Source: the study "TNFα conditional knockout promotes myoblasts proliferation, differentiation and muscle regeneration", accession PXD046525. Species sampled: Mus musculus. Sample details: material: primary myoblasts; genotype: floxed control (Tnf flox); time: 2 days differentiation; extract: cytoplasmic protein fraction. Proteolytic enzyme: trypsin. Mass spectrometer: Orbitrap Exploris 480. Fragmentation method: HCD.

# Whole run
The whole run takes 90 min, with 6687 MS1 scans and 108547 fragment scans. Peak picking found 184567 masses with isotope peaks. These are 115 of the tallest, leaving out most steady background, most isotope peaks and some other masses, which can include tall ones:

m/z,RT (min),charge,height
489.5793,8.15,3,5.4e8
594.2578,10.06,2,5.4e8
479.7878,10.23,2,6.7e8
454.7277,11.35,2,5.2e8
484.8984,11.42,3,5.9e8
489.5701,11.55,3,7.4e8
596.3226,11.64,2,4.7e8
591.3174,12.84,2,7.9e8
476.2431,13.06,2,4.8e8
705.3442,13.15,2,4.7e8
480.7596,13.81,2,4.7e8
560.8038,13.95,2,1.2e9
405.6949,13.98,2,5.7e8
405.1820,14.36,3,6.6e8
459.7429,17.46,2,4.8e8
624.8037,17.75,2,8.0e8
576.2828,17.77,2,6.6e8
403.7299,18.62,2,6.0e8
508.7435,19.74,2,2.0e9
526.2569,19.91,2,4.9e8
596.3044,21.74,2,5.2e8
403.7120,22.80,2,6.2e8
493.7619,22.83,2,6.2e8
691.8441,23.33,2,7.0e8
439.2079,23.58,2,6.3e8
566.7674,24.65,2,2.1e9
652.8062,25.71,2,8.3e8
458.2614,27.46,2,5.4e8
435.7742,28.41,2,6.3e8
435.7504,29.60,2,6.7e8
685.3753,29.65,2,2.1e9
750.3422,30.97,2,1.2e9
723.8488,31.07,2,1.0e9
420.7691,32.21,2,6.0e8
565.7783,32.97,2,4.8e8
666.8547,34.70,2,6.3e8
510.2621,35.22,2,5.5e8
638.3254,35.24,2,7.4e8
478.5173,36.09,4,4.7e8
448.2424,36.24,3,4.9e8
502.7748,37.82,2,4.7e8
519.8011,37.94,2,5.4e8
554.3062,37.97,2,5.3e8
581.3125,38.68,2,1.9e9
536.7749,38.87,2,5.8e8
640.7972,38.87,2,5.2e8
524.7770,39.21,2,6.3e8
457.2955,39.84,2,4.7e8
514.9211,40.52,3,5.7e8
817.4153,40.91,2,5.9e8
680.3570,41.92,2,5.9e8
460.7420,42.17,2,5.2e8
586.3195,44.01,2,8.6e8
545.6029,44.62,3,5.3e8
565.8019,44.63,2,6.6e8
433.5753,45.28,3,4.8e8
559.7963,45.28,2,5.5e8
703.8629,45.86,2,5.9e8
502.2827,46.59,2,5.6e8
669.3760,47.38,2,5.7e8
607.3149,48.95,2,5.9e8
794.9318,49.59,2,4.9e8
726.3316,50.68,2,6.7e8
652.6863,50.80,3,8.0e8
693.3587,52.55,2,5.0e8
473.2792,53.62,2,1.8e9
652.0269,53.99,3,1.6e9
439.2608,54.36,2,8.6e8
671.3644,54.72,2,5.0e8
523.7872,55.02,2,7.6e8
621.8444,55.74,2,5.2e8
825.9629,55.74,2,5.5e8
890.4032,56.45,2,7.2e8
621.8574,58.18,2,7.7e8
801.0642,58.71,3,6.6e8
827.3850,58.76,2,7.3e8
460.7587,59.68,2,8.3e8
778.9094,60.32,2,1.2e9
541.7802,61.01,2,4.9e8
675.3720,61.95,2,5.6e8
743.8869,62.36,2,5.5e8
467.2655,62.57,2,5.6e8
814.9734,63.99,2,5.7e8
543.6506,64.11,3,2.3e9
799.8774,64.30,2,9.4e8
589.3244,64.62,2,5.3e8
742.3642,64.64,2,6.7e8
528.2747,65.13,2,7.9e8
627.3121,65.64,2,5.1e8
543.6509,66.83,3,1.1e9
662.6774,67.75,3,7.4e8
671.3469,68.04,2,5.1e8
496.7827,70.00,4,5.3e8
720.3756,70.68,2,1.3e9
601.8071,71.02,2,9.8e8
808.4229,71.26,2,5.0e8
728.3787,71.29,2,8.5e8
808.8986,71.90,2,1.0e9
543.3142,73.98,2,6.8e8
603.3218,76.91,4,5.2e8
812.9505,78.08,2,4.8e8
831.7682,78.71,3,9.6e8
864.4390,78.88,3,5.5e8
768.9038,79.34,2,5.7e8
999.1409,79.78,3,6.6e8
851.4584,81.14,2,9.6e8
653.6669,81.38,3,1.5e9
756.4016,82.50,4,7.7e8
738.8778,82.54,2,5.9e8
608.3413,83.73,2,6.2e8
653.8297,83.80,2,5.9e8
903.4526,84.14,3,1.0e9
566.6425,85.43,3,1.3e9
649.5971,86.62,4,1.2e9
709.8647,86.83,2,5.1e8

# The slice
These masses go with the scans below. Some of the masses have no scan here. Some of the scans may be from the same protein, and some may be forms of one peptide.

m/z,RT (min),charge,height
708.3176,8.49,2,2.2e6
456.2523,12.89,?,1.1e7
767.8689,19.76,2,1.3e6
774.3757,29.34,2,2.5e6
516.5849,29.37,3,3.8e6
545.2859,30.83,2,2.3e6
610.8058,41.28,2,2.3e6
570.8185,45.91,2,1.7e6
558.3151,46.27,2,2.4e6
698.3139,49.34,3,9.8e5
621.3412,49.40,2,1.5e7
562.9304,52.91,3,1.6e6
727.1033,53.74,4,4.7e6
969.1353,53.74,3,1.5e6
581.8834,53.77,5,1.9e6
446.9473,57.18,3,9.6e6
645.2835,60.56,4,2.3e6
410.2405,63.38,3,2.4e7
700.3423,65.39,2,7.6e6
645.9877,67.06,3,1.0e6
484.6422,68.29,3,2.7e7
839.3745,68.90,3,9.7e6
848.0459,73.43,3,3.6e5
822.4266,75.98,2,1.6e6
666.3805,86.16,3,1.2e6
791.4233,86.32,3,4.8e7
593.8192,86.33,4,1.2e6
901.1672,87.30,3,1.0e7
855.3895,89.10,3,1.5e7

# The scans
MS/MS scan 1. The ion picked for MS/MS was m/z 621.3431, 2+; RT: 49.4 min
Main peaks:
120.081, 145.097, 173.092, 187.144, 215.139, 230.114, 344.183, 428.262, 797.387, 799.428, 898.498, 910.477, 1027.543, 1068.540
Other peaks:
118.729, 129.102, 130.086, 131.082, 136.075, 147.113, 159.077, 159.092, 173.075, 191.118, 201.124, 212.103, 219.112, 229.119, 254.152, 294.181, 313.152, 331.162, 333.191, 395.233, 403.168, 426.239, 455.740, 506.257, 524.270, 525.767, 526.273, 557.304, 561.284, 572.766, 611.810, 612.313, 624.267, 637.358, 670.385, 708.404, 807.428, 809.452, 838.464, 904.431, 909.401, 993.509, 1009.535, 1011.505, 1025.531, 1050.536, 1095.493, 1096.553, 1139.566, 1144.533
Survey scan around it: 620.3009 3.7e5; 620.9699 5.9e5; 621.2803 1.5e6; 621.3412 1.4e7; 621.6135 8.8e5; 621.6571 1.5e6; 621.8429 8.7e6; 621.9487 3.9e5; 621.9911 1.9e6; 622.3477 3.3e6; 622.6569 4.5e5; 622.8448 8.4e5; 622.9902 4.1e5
Putative IDs: {"TLEVEIEPGVR": 0.99}
From: DnaJ homolog subfamily B member 11 (Dnajb11, Q99KV1)
Assigned peaks: 428.262 y4, 557.304 y5, 670.385 y6, 799.428 y7, 898.498 y8, 1027.543 y9, 215.139 b2, 344.183 b3, 1009.535 y9-H2O, 187.144 a2, 254.152 internal PGV
Likely interfering peptide: TAGTIC[+57.0215]LETFK (2+), giving 147.113 y1, 173.092 b2, 230.114 b3, 294.181 y2, 331.162 b4, 524.270 y4, 637.358 y5, 797.387 y6, 910.477 y7, 1068.540 y9

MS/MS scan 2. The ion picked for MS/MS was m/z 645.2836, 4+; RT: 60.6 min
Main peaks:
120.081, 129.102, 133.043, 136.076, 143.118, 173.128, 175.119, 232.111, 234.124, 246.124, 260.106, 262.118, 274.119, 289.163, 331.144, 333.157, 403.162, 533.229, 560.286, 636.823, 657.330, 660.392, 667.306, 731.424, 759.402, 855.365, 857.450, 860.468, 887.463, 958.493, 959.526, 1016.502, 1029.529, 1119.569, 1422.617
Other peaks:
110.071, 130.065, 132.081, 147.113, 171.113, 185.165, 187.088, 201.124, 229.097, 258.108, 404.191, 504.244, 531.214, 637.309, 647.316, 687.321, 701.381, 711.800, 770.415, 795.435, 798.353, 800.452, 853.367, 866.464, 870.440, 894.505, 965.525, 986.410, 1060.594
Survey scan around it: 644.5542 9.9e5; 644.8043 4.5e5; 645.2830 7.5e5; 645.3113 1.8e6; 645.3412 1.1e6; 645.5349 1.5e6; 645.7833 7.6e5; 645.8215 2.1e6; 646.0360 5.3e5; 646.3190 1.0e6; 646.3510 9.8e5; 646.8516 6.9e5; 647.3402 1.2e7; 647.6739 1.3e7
Putative IDs: {"VTYMVHDFEEGGGVAMGMYNQDK": 0.90}
From: Isocitrate dehydrogenase [NADP] cytoplasmic (Idh1, O88844)
Assigned peaks: 147.113 y1, 504.244 y4, 667.306 y5, 798.353 y6, 855.365 y7, 986.410 y8, 201.124 b2, 1422.617 b13, 711.800 b13 2+, 129.102 y1-H2O, 187.088 y3-NH3 2+, 853.367 b16-H2O 2+, 173.128 a2, 110.071 imm. H, 120.081 imm. F, 136.076 imm. Y
Likely interfering peptide: SWEQLLEDNR (2+), giving 175.119 y1, 274.119 b2, 289.163 y2, 403.162 b3, 404.191 y3, 533.229 y4, 759.402 y6, 887.463 y7, 1016.502 y8

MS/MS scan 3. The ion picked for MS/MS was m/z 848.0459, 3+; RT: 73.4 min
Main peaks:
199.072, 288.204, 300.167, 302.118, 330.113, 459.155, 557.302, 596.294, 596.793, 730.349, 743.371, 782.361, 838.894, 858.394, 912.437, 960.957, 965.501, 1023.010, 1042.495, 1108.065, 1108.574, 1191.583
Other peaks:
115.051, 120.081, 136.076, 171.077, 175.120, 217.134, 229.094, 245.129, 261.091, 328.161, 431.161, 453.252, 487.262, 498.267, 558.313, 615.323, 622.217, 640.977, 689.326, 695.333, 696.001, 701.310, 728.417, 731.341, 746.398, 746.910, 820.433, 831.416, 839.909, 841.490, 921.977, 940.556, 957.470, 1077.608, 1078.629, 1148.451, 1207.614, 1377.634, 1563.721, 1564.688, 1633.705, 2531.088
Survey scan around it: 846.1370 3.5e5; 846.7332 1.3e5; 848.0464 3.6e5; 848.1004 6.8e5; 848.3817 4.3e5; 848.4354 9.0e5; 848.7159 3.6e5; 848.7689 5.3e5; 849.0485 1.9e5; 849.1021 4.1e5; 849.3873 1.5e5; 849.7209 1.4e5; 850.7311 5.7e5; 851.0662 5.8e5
Putative IDs: {"[+26.0157]-DGMEYPFIGEGEPHVDGEPGDLR": 0.90}
From: DnaJ homolog subfamily B member 11 (Dnajb11, Q99KV1)
Assigned peaks: 175.120 y1, 288.204 y2, 557.302 y5, 743.371 y7, 858.394 y8, 957.470 y9, 1191.583 y11, 596.294 y11 2+, 1377.634 y13, 689.326 y13 2+, 1563.721 y15, 782.361 y15 2+, 838.894 y16 2+, 912.437 y17 2+, 960.957 y18 2+, 1042.495 y19 2+, 199.072 b2, 330.113 b3, 459.155 b4, 622.217 b5, 171.077 a2, 302.118 a3, 431.161 a4, 217.134 internal PF-CO, 245.129 internal PF, 261.091 internal ME, 120.081 imm. F, 136.076 imm. Y, 596.793 y11 2+ isotope

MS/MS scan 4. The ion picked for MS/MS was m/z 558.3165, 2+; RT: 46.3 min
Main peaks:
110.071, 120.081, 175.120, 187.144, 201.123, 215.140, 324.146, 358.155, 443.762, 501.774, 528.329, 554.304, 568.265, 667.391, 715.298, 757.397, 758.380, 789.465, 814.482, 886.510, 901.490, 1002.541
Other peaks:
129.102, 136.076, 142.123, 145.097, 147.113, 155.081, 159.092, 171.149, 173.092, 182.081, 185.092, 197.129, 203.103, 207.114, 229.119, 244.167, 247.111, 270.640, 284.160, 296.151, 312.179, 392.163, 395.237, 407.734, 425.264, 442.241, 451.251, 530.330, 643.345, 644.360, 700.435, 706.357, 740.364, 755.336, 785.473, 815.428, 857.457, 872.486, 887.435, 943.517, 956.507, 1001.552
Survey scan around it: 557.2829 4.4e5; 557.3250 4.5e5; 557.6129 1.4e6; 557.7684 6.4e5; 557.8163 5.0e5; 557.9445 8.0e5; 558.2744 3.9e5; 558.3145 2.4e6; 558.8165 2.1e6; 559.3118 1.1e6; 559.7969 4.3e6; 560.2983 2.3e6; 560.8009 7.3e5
Putative IDs: {"ITSFLELHR": 0.99}
From: Cytochrome b-245 chaperone 1 (Cybc1, Q3TYS2)
Assigned peaks: 175.120 y1, 312.179 y2, 425.264 y3, 554.304 y4, 667.391 y5, 407.734 y6 2+, 901.490 y7, 451.251 y7 2+, 1002.541 y8, 501.774 y8 2+, 215.140 b2, 442.241 y7-H2O 2+, 197.129 b2-H2O, 284.160 b3-H2O, 187.144 a2, 110.071 imm. H, 120.081 imm. F

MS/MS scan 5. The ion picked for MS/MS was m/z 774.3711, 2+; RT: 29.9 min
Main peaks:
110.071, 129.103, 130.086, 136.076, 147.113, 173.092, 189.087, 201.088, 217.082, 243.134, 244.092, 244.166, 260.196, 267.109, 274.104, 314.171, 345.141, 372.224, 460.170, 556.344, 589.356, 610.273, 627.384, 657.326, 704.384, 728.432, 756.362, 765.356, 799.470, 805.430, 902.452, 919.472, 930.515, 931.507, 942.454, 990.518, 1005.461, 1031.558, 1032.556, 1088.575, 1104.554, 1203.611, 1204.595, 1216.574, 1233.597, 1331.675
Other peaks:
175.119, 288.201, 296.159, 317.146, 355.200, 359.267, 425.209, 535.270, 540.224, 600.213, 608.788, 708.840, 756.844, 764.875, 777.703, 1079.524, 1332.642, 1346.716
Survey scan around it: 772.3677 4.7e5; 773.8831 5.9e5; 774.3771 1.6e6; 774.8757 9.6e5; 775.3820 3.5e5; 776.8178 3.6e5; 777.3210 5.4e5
Putative IDs: {"SEGAN[+0.9840]GTMATAAIQPK": 0.99}
From: SH3 domain-containing kinase-binding protein 1 (Sh3kbp1, Q8R550)
Assigned peaks: 147.113 y1, 244.166 y2, 372.224 y3, 556.344 y5, 627.384 y6, 728.432 y7, 799.470 y8, 930.515 y9, 1031.558 y10, 1088.575 y11, 1203.611 y12, 1331.675 y14, 217.082 b2, 274.104 b3, 345.141 b4, 460.170 b5, 129.103 y1-H2O, 130.086 y1-NH3, 355.200 y3-NH3, 657.326 y14-H2O 2+, 189.087 a2, 317.146 a4, 173.092 internal AT, 244.092 internal GAN[+0.9840], 1032.556 y10 isotope

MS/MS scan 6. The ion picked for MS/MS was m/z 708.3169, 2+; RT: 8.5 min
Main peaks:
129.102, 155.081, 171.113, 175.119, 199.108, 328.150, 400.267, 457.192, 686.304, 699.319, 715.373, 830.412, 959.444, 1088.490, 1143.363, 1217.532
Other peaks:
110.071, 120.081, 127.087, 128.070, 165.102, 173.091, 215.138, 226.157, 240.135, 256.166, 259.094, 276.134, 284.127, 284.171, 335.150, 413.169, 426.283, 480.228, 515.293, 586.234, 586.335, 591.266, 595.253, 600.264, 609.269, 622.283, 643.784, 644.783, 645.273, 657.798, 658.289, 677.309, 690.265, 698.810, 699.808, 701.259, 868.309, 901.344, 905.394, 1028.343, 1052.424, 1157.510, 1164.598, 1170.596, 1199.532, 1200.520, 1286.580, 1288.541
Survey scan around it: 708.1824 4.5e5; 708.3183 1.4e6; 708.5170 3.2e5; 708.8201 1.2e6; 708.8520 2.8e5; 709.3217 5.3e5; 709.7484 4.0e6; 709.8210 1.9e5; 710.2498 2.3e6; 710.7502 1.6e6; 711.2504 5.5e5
Putative IDs: {"[+26.0157]-TAEEEDEADPKR": 0.85}
From: Ptms protein (Ptms, Q66JR8)
Assigned peaks: 175.119 y1, 400.267 y3, 515.293 y4, 586.335 y5, 715.373 y6, 830.412 y7, 959.444 y8, 480.228 y8 2+, 1088.490 y9, 1217.532 y10, 609.269 y10 2+, 644.783 y11 2+, 128.070 b1, 199.108 b2, 328.150 b3, 457.192 b4, 586.234 b5, 701.259 b6, 901.344 b8, 1199.532 y10-H2O, 600.264 y10-H2O 2+, 171.113 a2, 699.319 prec-H2O 2+, 699.808 prec-NH3 2+, 226.157 internal PK, 259.094 internal EE, 284.127 internal ADP, 413.169 internal EADP

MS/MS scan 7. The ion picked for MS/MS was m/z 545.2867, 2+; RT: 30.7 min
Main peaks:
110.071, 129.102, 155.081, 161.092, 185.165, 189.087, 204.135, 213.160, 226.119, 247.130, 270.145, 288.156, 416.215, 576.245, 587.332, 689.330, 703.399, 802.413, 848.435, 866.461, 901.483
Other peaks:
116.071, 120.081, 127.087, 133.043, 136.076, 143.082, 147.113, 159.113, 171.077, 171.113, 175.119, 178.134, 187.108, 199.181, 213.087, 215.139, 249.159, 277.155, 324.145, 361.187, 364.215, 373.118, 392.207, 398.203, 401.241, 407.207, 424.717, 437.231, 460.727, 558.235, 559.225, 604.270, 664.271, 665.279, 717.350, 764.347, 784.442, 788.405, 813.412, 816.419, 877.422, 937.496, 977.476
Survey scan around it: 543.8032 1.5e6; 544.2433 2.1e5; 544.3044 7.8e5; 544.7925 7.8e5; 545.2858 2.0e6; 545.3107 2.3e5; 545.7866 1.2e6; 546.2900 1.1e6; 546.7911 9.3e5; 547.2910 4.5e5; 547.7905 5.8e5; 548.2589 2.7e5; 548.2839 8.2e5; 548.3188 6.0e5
Putative IDs: {"TSVLIC[+57.0215]PDGK": 0.99}
From: Isocitrate dehydrogenase [NADP] cytoplasmic (Idh1, O88844)
Assigned peaks: 147.113 y1, 204.135 y2, 416.215 y4, 576.245 y5, 689.330 y6, 802.413 y7, 901.483 y8, 189.087 b2, 288.156 b3, 401.241 b4, 129.102 y1-H2O, 187.108 y2-NH3, 398.203 y4-H2O, 558.235 y5-H2O, 171.077 b2-H2O, 270.145 b3-H2O, 161.092 a2, 185.165 internal VL-CO, 213.087 internal PD, 213.160 internal VL, 373.118 internal C[+57.0215]PD, 133.043 imm. C(cam)

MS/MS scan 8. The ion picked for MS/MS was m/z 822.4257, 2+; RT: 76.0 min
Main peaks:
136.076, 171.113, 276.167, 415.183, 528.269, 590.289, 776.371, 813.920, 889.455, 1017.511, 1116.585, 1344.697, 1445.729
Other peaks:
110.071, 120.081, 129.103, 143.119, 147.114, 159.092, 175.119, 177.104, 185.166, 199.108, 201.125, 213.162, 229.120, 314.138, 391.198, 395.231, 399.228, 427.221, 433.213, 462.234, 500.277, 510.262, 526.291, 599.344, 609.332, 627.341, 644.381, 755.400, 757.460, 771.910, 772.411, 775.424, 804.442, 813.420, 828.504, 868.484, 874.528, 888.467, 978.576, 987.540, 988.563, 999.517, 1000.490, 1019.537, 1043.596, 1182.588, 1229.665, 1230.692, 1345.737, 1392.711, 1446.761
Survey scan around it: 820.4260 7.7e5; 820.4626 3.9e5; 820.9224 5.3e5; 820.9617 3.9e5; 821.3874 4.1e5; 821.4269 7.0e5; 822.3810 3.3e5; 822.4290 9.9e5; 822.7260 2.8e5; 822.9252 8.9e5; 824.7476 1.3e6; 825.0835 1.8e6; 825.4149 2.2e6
Putative IDs: {"TPTDLVQLWQADTR": 0.99}
From: Ankyrin repeat domain-containing protein 2 (Ankrd2, Q9WV06)
Assigned peaks: 175.119 y1, 276.167 y2, 391.198 y3, 462.234 y4, 590.289 y5, 776.371 y6, 889.455 y7, 1017.511 y8, 1116.585 y9, 1229.665 y10, 1344.697 y11, 1445.729 y12, 771.910 y13 2+, 199.108 b2, 415.183 b4, 528.269 b5, 627.341 b6, 755.400 b7, 868.484 b8, 999.517 y8-H2O, 1000.490 y8-NH3, 510.262 b5-H2O, 609.332 b6-H2O, 171.113 a2, 599.344 a6, 813.420 prec-H2O 2+, 813.920 prec-NH3 2+, 185.166 internal LV-CO, 201.125 internal DL-CO, 213.162 internal LV, 229.120 internal DL, 314.138 internal PTD, 427.221 internal PTDL, 526.291 internal PTDLV, 159.092 imm. W, 772.411 y13 2+ isotope

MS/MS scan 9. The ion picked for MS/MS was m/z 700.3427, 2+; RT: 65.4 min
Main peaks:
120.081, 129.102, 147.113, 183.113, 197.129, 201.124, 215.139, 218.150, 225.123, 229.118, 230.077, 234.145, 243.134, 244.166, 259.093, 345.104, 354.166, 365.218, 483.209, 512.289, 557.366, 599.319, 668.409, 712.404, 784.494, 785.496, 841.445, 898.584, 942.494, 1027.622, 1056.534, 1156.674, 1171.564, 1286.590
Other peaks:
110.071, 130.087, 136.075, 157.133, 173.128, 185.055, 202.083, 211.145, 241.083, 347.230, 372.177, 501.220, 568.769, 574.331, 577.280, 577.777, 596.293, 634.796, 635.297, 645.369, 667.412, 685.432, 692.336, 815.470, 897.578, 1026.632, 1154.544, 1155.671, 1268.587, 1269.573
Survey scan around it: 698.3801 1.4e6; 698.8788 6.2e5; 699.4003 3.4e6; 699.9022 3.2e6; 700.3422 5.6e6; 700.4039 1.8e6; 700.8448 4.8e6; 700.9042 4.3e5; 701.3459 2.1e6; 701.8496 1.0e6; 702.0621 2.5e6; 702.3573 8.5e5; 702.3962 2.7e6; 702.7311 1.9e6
Putative IDs: {"LDN[+0.9840]NTELSFFAK": 0.95}
From: Isocitrate dehydrogenase [NADP] cytoplasmic (Idh1, O88844)
Assigned peaks: 147.113 y1, 218.150 y2, 365.218 y3, 512.289 y4, 599.319 y5, 712.404 y6, 841.445 y7, 942.494 y8, 1056.534 y9, 1171.564 y10, 1286.590 y11, 229.118 b2, 129.102 y1-H2O, 130.087 y1-NH3, 1154.544 y10-NH3, 577.280 y10-H2O 2+, 577.777 y10-NH3 2+, 1268.587 y11-H2O, 1269.573 y11-NH3, 634.796 y11-H2O 2+, 201.124 a2, 202.083 internal N[+0.9840]N-CO, 215.139 internal EL-CO, 225.123 internal EL-H2O, 230.077 internal N[+0.9840]N, 243.134 internal EL, 345.104 internal DN[+0.9840]N, 120.081 imm. F, 635.297 y11-H2O 2+ isotope

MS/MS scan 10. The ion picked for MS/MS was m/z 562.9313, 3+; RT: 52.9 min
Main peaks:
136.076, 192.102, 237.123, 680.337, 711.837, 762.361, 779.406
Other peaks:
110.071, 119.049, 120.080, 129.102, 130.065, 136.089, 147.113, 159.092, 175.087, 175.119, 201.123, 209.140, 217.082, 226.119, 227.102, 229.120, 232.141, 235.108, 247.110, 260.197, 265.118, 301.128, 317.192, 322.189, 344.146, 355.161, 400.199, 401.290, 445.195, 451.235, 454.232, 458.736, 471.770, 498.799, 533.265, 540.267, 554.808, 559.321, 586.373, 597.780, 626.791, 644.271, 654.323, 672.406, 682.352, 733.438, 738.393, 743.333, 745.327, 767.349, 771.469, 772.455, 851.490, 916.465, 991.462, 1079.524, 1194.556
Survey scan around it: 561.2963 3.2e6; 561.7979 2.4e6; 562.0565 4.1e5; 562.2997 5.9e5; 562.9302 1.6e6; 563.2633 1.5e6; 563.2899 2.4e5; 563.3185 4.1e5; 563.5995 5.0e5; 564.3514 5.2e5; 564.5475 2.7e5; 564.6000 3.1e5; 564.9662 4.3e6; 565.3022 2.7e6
Putative IDs: {"YTDIDYHVFTDAAR": 0.99}
From: GPI alpha-1,4-mannosyltransferase I, catalytic subunit (Pigm, Q8C2R7)
Assigned peaks: 175.119 y1, 317.192 y3, 533.265 y5, 680.337 y6, 779.406 y7, 916.465 y8, 458.736 y8 2+, 1079.524 y9, 540.267 y9 2+, 1194.556 y10, 597.780 y10 2+, 654.323 y11 2+, 711.837 y12 2+, 762.361 y13 2+, 265.118 b2, 247.110 b2-H2O, 237.123 a2, 201.123 internal DI-CO, 217.082 internal TD, 229.120 internal DI, 301.128 internal YH, 344.146 internal DID, 400.199 internal YHV, 445.195 internal TDID, 110.071 imm. H, 120.080 imm. F, 136.076 imm. Y

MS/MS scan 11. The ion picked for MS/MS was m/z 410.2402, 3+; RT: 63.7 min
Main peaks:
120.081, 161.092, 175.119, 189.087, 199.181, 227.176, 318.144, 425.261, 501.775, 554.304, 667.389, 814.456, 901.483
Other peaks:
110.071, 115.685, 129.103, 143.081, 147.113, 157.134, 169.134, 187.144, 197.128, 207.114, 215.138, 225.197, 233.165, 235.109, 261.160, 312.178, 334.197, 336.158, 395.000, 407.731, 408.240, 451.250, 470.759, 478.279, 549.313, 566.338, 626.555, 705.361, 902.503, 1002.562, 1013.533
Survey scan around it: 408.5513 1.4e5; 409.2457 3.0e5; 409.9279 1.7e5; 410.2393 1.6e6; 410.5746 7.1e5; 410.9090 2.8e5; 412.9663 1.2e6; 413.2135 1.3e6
Against scan 4, this peptide measures about 113.08 Da heavier. Recurring here: scan 4's y2, y3, y4, y5, y6 2+, y7, y7 2+ and y8 2+.
Putative IDs: {"LITSFLELHR": 0.99}
From: Cytochrome b-245 chaperone 1 (Cybc1, Q3TYS2)
Assigned peaks: 175.119 y1, 312.178 y2, 425.261 y3, 554.304 y4, 667.389 y5, 334.197 y5 2+, 814.456 y6, 407.731 y6 2+, 901.483 y7, 451.250 y7 2+, 501.775 y8 2+, 227.176 b2, 408.240 y3-NH3, 549.313 y9-H2O 2+, 199.181 a2, 161.092 internal TS-CO, 187.144 internal IT-CO, 189.087 internal TS, 197.128 internal IT-H2O, 207.114 internal SF-CO, 215.138 internal IT, 233.165 internal FL-CO, 235.109 internal SF, 261.160 internal FL, 318.144 internal TSF-H2O, 336.158 internal TSF, 110.071 imm. H, 120.081 imm. F

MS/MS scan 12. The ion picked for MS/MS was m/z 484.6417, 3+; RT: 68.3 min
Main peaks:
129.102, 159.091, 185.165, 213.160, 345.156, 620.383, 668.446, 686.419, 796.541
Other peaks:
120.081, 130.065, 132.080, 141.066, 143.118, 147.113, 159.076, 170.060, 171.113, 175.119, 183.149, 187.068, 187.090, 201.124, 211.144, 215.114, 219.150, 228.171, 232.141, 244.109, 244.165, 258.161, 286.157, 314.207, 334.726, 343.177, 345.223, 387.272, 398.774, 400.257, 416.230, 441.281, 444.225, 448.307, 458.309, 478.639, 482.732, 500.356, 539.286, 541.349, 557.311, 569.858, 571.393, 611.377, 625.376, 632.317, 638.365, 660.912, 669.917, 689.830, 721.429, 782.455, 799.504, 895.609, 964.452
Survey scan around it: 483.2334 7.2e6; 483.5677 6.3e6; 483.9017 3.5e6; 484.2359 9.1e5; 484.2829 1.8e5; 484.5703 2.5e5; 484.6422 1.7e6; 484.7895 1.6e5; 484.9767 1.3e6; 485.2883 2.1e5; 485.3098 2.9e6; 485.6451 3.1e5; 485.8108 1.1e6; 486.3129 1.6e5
Putative IDs: {"LVTGWVKPIIIGR": 0.99}
From: Isocitrate dehydrogenase [NADP] cytoplasmic (Idh1, O88844)
Assigned peaks: 175.119 y1, 232.141 y2, 345.223 y3, 458.309 y4, 571.393 y5, 668.446 y6, 334.726 y6 2+, 796.541 y7, 398.774 y7 2+, 895.609 y8, 448.307 y8 2+, 541.349 y9 2+, 569.858 y10 2+, 620.383 y11 2+, 669.917 y12 2+, 213.160 b2, 314.207 b3, 557.311 b5, 215.114 y2-NH3, 441.281 y4-NH3, 611.377 y11-H2O 2+, 660.912 y12-H2O 2+, 638.365 b6-H2O, 185.165 a2, 478.639 prec-H2O 3+, 141.066 internal TG-H2O, 143.118 internal IG-CO, 159.076 internal TG, 171.113 internal IG, 183.149 internal PI-CO, 201.124 internal VT, 211.144 internal PI, 228.171 internal VK, 244.109 internal GW, 258.161 internal WV-CO, 286.157 internal WV, 343.177 internal GWV, 345.156 internal TGW, 444.225 internal VTGW, 159.091 imm. W

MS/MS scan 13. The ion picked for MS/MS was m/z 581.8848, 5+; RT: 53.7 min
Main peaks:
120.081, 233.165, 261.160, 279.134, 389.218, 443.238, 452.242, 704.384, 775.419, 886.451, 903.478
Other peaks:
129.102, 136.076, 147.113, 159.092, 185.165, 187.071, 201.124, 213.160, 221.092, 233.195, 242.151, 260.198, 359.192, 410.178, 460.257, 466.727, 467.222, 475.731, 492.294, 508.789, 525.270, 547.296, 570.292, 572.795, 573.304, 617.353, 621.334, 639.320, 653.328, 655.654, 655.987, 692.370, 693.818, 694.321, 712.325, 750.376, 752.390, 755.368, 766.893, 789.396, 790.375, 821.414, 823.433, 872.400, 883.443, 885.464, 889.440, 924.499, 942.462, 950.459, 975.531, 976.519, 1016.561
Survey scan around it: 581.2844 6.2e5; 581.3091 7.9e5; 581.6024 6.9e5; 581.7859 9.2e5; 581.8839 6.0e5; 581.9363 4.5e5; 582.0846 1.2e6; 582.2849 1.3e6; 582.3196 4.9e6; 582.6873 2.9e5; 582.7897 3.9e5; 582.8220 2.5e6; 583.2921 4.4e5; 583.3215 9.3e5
Putative IDs: {"KPSAGEAGGWSDKDLEDIVEGGGYKPDK": 0.90}
From: CD99 antigen-like protein 2 (Cd99l2, Q8BIF0)
Assigned peaks: 147.113 y1, 359.192 y3, 821.414 y8, 950.459 y9, 475.731 y9 2+, 525.270 y10 2+, 639.320 y12 2+, 655.654 y18 3+, 570.292 b6, 755.368 b9, 693.818 b14 2+, 872.400 b17 2+, 129.102 y1-H2O, 466.727 y9-H2O 2+, 467.222 y9-NH3 2+, 136.076 imm. Y, 159.092 imm. W, 655.987 y18 3+ isotope, 694.321 b14 2+ isotope
Likely interfering peptide: FLQASEDLLK (2+), giving 260.198 y2, 261.160 b2, 389.218 b3, 460.257 b4, 617.353 y5, 704.384 y6, 775.419 y7, 903.478 y8, 1016.561 y9

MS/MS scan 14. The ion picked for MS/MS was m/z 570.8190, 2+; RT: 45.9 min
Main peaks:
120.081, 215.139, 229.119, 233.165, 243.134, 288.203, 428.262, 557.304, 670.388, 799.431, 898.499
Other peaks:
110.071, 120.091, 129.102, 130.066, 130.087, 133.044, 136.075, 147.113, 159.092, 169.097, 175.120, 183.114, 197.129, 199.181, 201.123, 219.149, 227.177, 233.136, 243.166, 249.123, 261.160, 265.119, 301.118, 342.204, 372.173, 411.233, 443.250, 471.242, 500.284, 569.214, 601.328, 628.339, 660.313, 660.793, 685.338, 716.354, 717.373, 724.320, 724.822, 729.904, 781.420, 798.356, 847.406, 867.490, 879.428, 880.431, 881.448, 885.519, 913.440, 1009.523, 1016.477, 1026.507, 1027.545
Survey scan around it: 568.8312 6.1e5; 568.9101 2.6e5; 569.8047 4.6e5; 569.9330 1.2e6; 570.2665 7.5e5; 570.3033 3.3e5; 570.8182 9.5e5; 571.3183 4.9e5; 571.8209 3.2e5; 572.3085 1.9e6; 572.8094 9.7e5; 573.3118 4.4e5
Relative to scan 1, this peptide measures about 101.05 Da lighter. Recurring here: that scan's y4, y5, y6, y7, y8 and y9. Shifted by that mass: that scan's b3 to 243.134 (b2 here).
Putative IDs: {"LEVEIEPGVR": 0.99}
From: DnaJ homolog subfamily B member 11 (Dnajb11, Q99KV1)
Assigned peaks: 175.120 y1, 428.262 y4, 557.304 y5, 670.388 y6, 799.431 y7, 898.499 y8, 1027.545 y9, 243.134 b2, 342.204 b3, 471.242 b4, 411.233 y4-NH3, 781.420 y7-H2O, 1009.523 y9-H2O, 215.139 a2, 443.250 a4, 201.123 internal EV-CO, 229.119 internal EV

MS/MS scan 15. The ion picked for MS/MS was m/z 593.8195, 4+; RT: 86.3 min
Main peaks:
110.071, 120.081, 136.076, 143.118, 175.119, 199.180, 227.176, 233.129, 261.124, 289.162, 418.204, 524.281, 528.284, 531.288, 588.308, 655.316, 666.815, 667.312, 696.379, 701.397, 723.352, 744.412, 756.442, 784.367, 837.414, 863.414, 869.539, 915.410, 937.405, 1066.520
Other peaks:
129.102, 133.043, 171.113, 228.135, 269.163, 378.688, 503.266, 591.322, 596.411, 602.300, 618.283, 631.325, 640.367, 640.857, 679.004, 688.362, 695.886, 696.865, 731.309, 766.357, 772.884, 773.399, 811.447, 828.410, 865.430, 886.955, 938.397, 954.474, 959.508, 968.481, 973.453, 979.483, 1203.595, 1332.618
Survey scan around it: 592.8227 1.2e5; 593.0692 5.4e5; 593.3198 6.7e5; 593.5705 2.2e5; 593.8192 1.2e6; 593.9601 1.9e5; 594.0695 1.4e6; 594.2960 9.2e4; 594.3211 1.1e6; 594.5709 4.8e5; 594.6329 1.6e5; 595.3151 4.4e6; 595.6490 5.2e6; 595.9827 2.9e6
Putative IDs: {"LILPYVELDLHSYDLGIENR": 0.99}
From: Isocitrate dehydrogenase [NADP] cytoplasmic (Idh1, O88844)
Assigned peaks: 175.119 y1, 289.162 y2, 418.204 y3, 531.288 y4, 588.308 y5, 701.397 y6, 979.483 y8, 1066.520 y9, 1203.595 y10, 602.300 y10 2+, 772.884 y13 2+, 837.414 y14 2+, 886.955 y15 2+, 968.481 y16 2+, 227.176 b2, 828.410 y14-H2O 2+, 199.180 a2, 143.118 internal LG-CO, 171.113 internal LG, 233.129 internal PY-CO, 261.124 internal PY, 110.071 imm. H, 136.076 imm. Y

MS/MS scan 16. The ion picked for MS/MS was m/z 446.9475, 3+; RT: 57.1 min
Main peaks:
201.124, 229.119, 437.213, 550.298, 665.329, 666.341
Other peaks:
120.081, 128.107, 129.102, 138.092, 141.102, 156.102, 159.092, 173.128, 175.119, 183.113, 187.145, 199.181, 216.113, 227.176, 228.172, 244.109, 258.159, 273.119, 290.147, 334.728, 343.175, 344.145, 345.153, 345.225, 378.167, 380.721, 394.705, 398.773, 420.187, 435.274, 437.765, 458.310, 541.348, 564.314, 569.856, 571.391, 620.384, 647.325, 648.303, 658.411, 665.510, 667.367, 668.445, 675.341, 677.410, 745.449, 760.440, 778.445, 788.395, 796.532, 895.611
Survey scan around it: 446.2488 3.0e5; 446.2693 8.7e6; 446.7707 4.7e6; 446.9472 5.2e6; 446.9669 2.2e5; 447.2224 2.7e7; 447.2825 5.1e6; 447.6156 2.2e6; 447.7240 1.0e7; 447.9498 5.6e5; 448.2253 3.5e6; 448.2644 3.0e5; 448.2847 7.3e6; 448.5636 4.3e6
Relative to scan 12, this peptide measures about 113.08 Da lighter. The peaks in common include scan 12's y6, y6 2+, y7, y7 2+, y8, y9 2+, y10 2+ and y11 2+. Moved by the same mass: that scan's b3 to 201.124 (b2 here).
Putative IDs: {"VTGWVKPIIIGR": 0.99}
From: Isocitrate dehydrogenase [NADP] cytoplasmic (Idh1, O88844)
Assigned peaks: 175.119 y1, 345.225 y3, 458.310 y4, 571.391 y5, 668.445 y6, 334.728 y6 2+, 796.532 y7, 398.773 y7 2+, 895.611 y8, 541.348 y9 2+, 569.856 y10 2+, 620.384 y11 2+, 201.124 b2, 183.113 b2-H2O, 173.128 a2, 343.175 internal GWV, 345.153 internal TGW, 159.092 imm. W

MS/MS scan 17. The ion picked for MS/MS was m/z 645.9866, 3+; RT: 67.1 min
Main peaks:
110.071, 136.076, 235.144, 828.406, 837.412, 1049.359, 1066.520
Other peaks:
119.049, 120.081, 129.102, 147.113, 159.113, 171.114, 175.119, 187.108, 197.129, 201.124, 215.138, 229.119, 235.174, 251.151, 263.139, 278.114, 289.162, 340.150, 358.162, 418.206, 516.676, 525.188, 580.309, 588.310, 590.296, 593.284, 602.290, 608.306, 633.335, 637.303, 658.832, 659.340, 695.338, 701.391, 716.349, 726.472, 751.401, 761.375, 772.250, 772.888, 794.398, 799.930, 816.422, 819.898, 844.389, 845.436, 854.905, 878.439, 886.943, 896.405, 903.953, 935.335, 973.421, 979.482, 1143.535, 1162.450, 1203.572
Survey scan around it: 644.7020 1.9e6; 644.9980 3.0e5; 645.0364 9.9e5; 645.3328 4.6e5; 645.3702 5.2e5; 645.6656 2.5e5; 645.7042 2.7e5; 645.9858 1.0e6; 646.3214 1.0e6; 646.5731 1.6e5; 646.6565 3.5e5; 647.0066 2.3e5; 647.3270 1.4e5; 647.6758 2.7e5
Compared with scan 15, this peptide measures about 436.31 Da lighter. Recurring here: scan 15's y6, y8, y9, y10, y10 2+, y13 2+, y14 2+ and y15 2+.
Putative IDs: {"YVELDLHSYDLGIENR": 0.99}
From: Isocitrate dehydrogenase [NADP] cytoplasmic (Idh1, O88844)
Assigned peaks: 175.119 y1, 289.162 y2, 418.206 y3, 588.310 y5, 701.391 y6, 816.422 y7, 979.482 y8, 1066.520 y9, 1203.572 y10, 602.290 y10 2+, 658.832 y11 2+, 716.349 y12 2+, 772.888 y13 2+, 837.412 y14 2+, 886.943 y15 2+, 263.139 b2, 593.284 y10-H2O 2+, 828.406 y14-H2O 2+, 878.439 y15-NH3 2+, 235.144 a2, 171.114 internal LG, 201.124 internal VE-CO, 229.119 internal VE, 251.151 internal LH, 340.150 internal ELD-H2O, 358.162 internal ELD, 110.071 imm. H, 136.076 imm. Y

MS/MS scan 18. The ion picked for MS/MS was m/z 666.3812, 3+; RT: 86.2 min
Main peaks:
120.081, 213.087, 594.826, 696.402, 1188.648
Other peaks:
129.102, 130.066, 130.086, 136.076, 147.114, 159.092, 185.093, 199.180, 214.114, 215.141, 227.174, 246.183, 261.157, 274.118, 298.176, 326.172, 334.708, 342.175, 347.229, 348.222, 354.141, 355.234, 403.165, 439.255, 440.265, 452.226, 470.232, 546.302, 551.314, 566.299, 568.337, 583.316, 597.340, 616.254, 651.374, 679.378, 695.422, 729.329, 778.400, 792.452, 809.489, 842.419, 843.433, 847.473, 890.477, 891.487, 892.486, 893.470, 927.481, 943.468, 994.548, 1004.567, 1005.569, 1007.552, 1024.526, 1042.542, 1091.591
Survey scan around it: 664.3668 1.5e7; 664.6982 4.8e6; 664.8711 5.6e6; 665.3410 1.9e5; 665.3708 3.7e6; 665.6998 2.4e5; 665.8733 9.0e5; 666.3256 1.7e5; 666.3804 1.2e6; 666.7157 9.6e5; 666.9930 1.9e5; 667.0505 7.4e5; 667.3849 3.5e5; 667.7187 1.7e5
Putative IDs: {"LIQQNVIPPFC[+57.0215]NLLTVK": 0.99}
From: Importin subunit alpha-3 (Kpna4, O35343)
Assigned peaks: 147.114 y1, 246.183 y2, 347.229 y3, 847.473 y7, 994.548 y8, 1091.591 y9, 546.302 y9 2+, 1188.648 y10, 594.826 y10 2+, 651.374 y11 2+, 227.174 b2, 355.234 b3, 597.340 b5, 696.402 b6, 809.489 b7, 129.102 y1-H2O, 130.086 y1-NH3, 679.378 b6-NH3, 792.452 b7-NH3, 199.180 a2, 215.141 internal LT, 616.254 internal PPFC[+57.0215]N, 120.081 imm. F

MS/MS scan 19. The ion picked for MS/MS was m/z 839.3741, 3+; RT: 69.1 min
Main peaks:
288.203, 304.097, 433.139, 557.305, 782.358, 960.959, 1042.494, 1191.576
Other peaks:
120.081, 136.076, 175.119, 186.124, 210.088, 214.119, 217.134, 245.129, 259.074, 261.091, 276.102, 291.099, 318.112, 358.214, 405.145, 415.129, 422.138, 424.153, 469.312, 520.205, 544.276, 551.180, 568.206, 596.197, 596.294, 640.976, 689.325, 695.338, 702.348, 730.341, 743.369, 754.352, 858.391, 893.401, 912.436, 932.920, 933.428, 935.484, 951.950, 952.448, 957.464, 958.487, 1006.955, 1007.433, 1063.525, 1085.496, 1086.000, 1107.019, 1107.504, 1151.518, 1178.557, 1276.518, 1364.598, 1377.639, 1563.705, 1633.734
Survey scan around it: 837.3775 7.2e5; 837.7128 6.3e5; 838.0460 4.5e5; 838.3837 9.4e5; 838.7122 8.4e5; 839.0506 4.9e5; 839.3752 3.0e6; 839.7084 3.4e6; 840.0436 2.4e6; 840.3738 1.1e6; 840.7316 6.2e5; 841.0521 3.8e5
Relative to scan 3, the neutral mass is about 26.02 Da lighter. The peaks in common include scan 3's y11 2+, y13, y13 2+, y15, y15 2+, y17 2+, y18 2+ and y19 2+. Moved by the same mass: that scan's b3 to 304.097, b4 to 433.139, b5 to 596.197.
Putative IDs: {"DGMEYPFIGEGEPHVDGEPGDLR": 0.99}
From: DnaJ homolog subfamily B member 11 (Dnajb11, Q99KV1)
Assigned peaks: 175.119 y1, 288.203 y2, 557.305 y5, 743.369 y7, 858.391 y8, 957.464 y9, 1191.576 y11, 596.294 y11 2+, 1377.639 y13, 689.325 y13 2+, 1563.705 y15, 782.358 y15 2+, 912.436 y17 2+, 960.959 y18 2+, 1042.494 y19 2+, 1107.019 y20 2+, 304.097 b3, 433.139 b4, 596.197 b5, 951.950 y18-H2O 2+, 952.448 y18-NH3 2+, 415.129 b4-H2O, 276.102 a3, 405.145 a4, 568.206 a5, 217.134 internal PF-CO, 245.129 internal PF, 261.091 internal ME, 318.112 internal GME, 358.214 internal PFI, 424.153 internal MEY, 544.276 internal PFIGE, 120.081 imm. F, 136.076 imm. Y

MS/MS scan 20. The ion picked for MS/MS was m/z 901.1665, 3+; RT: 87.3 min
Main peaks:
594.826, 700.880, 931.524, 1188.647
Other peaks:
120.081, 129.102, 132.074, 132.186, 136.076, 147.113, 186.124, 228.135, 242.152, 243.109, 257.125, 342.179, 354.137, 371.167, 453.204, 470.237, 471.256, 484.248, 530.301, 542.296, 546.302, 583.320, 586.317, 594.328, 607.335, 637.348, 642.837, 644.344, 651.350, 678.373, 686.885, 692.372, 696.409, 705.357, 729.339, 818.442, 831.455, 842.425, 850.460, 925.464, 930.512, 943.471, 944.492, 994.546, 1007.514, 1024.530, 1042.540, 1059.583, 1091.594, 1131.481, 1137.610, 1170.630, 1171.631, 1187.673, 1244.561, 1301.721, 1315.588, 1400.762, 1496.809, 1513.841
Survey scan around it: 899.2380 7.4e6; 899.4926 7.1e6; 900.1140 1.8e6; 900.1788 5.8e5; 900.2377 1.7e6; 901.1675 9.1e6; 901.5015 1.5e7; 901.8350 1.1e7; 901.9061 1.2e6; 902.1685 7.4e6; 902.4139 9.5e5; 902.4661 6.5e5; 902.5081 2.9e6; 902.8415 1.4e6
Against scan 18, the neutral mass is about 704.36 Da heavier. Shared peaks include scan 18's y1, y8, y9, y9 2+, y10 and y10 2+. Moved by the same mass: scan 18's b2 to 931.524 (b8 here), b3 to 1059.583 (b9 here), b6 to 1400.762 (b12 here), b7 to 1513.841 (b13 here).
Putative IDs: {"KDQVAYLIQQNVIPPFC[+57.0215]NLLTVK": 0.99}
From: Importin subunit alpha-3 (Kpna4, O35343)
Assigned peaks: 147.113 y1, 994.546 y8, 1091.594 y9, 546.302 y9 2+, 1188.647 y10, 594.826 y10 2+, 1301.721 y11, 471.256 b4, 542.296 b5, 705.357 b6, 818.442 b7, 931.524 b8, 1059.583 b9, 530.301 b9 2+, 594.328 b10 2+, 651.350 b11 2+, 1400.762 b12, 700.880 b12 2+, 1513.841 b13, 129.102 y1-H2O, 1171.631 y10-NH3, 586.317 y10-NH3 2+, 1170.630 b10-NH3, 642.837 b11-NH3 2+, 692.372 b12-NH3 2+, 1496.809 b13-NH3, 228.135 internal QV, 242.152 internal IQ, 243.109 internal QN, 257.125 internal QQ, 342.179 internal QNV, 371.167 internal QQN, 470.237 internal QQNV, 729.339 internal PPFC[+57.0215]NL, 120.081 imm. F, 136.076 imm. Y

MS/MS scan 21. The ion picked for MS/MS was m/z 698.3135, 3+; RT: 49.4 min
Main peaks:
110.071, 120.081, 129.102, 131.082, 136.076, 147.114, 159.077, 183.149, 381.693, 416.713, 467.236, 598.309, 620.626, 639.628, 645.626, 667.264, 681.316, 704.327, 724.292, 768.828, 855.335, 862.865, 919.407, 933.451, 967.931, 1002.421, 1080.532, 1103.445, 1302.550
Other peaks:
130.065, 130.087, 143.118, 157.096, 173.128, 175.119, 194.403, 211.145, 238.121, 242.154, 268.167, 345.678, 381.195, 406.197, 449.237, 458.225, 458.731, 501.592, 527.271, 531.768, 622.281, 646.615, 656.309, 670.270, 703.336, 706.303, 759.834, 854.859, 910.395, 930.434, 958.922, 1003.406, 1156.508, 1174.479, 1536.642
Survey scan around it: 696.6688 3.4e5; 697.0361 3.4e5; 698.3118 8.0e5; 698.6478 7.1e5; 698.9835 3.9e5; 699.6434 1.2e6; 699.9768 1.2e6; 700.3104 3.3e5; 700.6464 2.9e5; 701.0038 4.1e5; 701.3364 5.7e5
Putative IDs: {"ASPLGMPHGAATFMGTC[+57.0215]SGDK": 0.99}
From: Inositol 1,4,5-trisphosphate-gated calcium channel ITPR3 (Itpr3, P70227)
Assigned peaks: 147.114 y1, 406.197 y4, 667.264 y6, 724.292 y7, 855.335 y8, 1002.421 y9, 1103.445 y10, 1174.479 y11, 1302.550 y13, 1536.642 y15, 768.828 y15 2+, 862.865 y17 2+, 919.407 y18 2+, 967.931 y19 2+, 645.626 y19 3+, 159.077 b2, 129.102 y1-H2O, 130.087 y1-NH3, 759.834 y15-H2O 2+, 910.395 y18-H2O 2+, 958.922 y19-H2O 2+, 238.121 b3-H2O, 131.082 a2, 183.149 internal PL-CO, 211.145 internal PL, 268.167 internal PLG, 110.071 imm. H, 120.081 imm. F

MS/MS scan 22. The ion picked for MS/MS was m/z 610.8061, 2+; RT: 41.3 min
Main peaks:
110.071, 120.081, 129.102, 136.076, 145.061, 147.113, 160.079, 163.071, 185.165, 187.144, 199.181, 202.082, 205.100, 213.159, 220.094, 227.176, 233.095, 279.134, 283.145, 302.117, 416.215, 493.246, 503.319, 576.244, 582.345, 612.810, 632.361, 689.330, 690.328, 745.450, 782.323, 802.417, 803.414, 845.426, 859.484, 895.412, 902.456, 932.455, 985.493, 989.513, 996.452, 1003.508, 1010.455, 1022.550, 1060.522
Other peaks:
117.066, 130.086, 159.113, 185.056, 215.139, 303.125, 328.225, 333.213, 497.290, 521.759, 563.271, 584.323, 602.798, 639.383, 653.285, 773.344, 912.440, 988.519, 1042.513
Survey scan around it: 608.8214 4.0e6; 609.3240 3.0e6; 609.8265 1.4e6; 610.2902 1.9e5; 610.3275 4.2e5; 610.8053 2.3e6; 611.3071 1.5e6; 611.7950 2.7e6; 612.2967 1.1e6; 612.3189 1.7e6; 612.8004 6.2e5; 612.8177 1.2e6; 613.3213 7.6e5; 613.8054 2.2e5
Compared with scan 7, this peptide measures about 131.04 Da heavier. The peaks in common include scan 7's y1, y4, y5, y6 and y7.
Putative IDs: {"MTSVLIC[+57.0215]PDGK": 0.99}
From: Isocitrate dehydrogenase [NADP] cytoplasmic (Idh1, O88844)
Assigned peaks: 147.113 y1, 416.215 y4, 576.244 y5, 689.330 y6, 802.417 y7, 988.519 y9, 233.095 b2, 902.456 b8, 129.102 y1-H2O, 130.086 y1-NH3, 302.117 b3-H2O, 205.100 a2

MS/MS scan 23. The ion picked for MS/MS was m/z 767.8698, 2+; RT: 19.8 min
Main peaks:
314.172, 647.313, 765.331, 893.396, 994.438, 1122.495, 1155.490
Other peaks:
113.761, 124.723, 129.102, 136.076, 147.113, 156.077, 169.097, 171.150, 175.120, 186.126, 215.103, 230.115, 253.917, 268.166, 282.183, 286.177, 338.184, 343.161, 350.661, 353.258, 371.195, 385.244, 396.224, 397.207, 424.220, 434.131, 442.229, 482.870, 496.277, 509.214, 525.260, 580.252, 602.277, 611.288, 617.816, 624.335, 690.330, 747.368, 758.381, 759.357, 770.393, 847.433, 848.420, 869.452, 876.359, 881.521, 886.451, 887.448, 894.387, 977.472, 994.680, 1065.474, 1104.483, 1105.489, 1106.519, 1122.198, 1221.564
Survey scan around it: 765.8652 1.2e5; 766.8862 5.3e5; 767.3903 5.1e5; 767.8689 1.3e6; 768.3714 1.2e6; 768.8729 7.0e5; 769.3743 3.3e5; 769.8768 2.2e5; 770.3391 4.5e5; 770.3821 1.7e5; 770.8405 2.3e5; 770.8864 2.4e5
Putative IDs: {"VDVVGATQGQAGSCSR": 0.99}
From: Eukaryotic translation initiation factor 4B (Eif4b, Q8BGD9)
Assigned peaks: 175.120 y1, 509.214 y5, 580.252 y6, 765.331 y8, 893.396 y9, 994.438 y10, 1065.474 y11, 1122.495 y12, 1221.564 y13, 611.288 y13 2+, 215.103 b2, 314.172 b3, 876.359 y9-NH3, 1104.483 y12-H2O, 602.277 y13-H2O 2+, 624.335 b7-H2O, 286.177 a3, 759.357 prec-NH3 2+, 230.115 internal TQ, 371.195 internal DVVG

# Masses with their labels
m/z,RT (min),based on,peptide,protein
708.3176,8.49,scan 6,[+26.0157]-TAEEEDEADPKR,Ptms
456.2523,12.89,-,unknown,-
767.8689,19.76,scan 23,VDVVGATQGQAGSCSR,Eif4b
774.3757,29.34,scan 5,SEGAN[+0.9840]GTMATAAIQPK,Sh3kbp1
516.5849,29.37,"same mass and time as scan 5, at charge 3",SEGAN[+0.9840]GTMATAAIQPK,Sh3kbp1
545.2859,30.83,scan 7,TSVLIC[+57.0215]PDGK,Idh1
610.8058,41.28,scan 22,MTSVLIC[+57.0215]PDGK,Idh1
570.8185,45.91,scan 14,LEVEIEPGVR,Dnajb11
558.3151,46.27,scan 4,ITSFLELHR,Cybc1
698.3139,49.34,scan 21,ASPLGMPHGAATFMGTC[+57.0215]SGDK,Itpr3
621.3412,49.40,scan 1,TLEVEIEPGVR,Dnajb11
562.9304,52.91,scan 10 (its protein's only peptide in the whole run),YTDIDYHVFTDAAR,Pigm (rests on one peptide)
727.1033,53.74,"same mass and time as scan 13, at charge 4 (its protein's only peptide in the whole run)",KPSAGEAGGWSDKDLEDIVEGGGYKPDK,Cd99l2 (rests on one peptide)
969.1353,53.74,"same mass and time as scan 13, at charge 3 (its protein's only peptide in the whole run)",KPSAGEAGGWSDKDLEDIVEGGGYKPDK,Cd99l2 (rests on one peptide)
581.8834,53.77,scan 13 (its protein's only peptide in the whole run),KPSAGEAGGWSDKDLEDIVEGGGYKPDK,Cd99l2 (rests on one peptide)
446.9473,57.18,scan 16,VTGWVKPIIIGR,Idh1
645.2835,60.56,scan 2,VTYMVHDFEEGGGVAMGMYNQDK,Idh1
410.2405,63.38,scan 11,LITSFLELHR,Cybc1
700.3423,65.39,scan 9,LDN[+0.9840]NTELSFFAK,Idh1
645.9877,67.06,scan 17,YVELDLHSYDLGIENR,Idh1
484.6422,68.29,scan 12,LVTGWVKPIIIGR,Idh1
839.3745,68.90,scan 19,DGMEYPFIGEGEPHVDGEPGDLR,Dnajb11
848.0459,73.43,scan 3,[+26.0157]-DGMEYPFIGEGEPHVDGEPGDLR,Dnajb11
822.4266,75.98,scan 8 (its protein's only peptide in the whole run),TPTDLVQLWQADTR,Ankrd2 (rests on one peptide)
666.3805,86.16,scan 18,LIQQNVIPPFC[+57.0215]NLLTVK,Kpna4
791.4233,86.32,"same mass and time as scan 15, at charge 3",LILPYVELDLHSYDLGIENR,Idh1
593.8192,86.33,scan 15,LILPYVELDLHSYDLGIENR,Idh1
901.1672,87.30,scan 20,KDQVAYLIQQNVIPPFC[+57.0215]NLLTVK,Kpna4
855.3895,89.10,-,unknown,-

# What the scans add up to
- Scans 1, 3, 14 and 19: 3 peptides of DnaJ homolog subfamily B member 11 (Dnajb11, Q99KV1). These scans cover residues 207-240 of its 358 residues.
- Scans 2, 7, 9, 12, 15, 16, 17 and 22: 8 peptides of Isocitrate dehydrogenase [NADP] cytoplasmic (Idh1, O88844). These scans cover residues 30-49, 120-132, 165-187, 291-301 and 346-357 of its 414 residues.
- Scans 4 and 11: 2 peptides of Cytochrome b-245 chaperone 1 (Cybc1, Q3TYS2). These scans cover residues 156-165 of its 187 residues.
- Scans 18 and 20: 2 peptides of Importin subunit alpha-3 (Kpna4, O35343). These scans cover residues 401-423 of its 521 residues.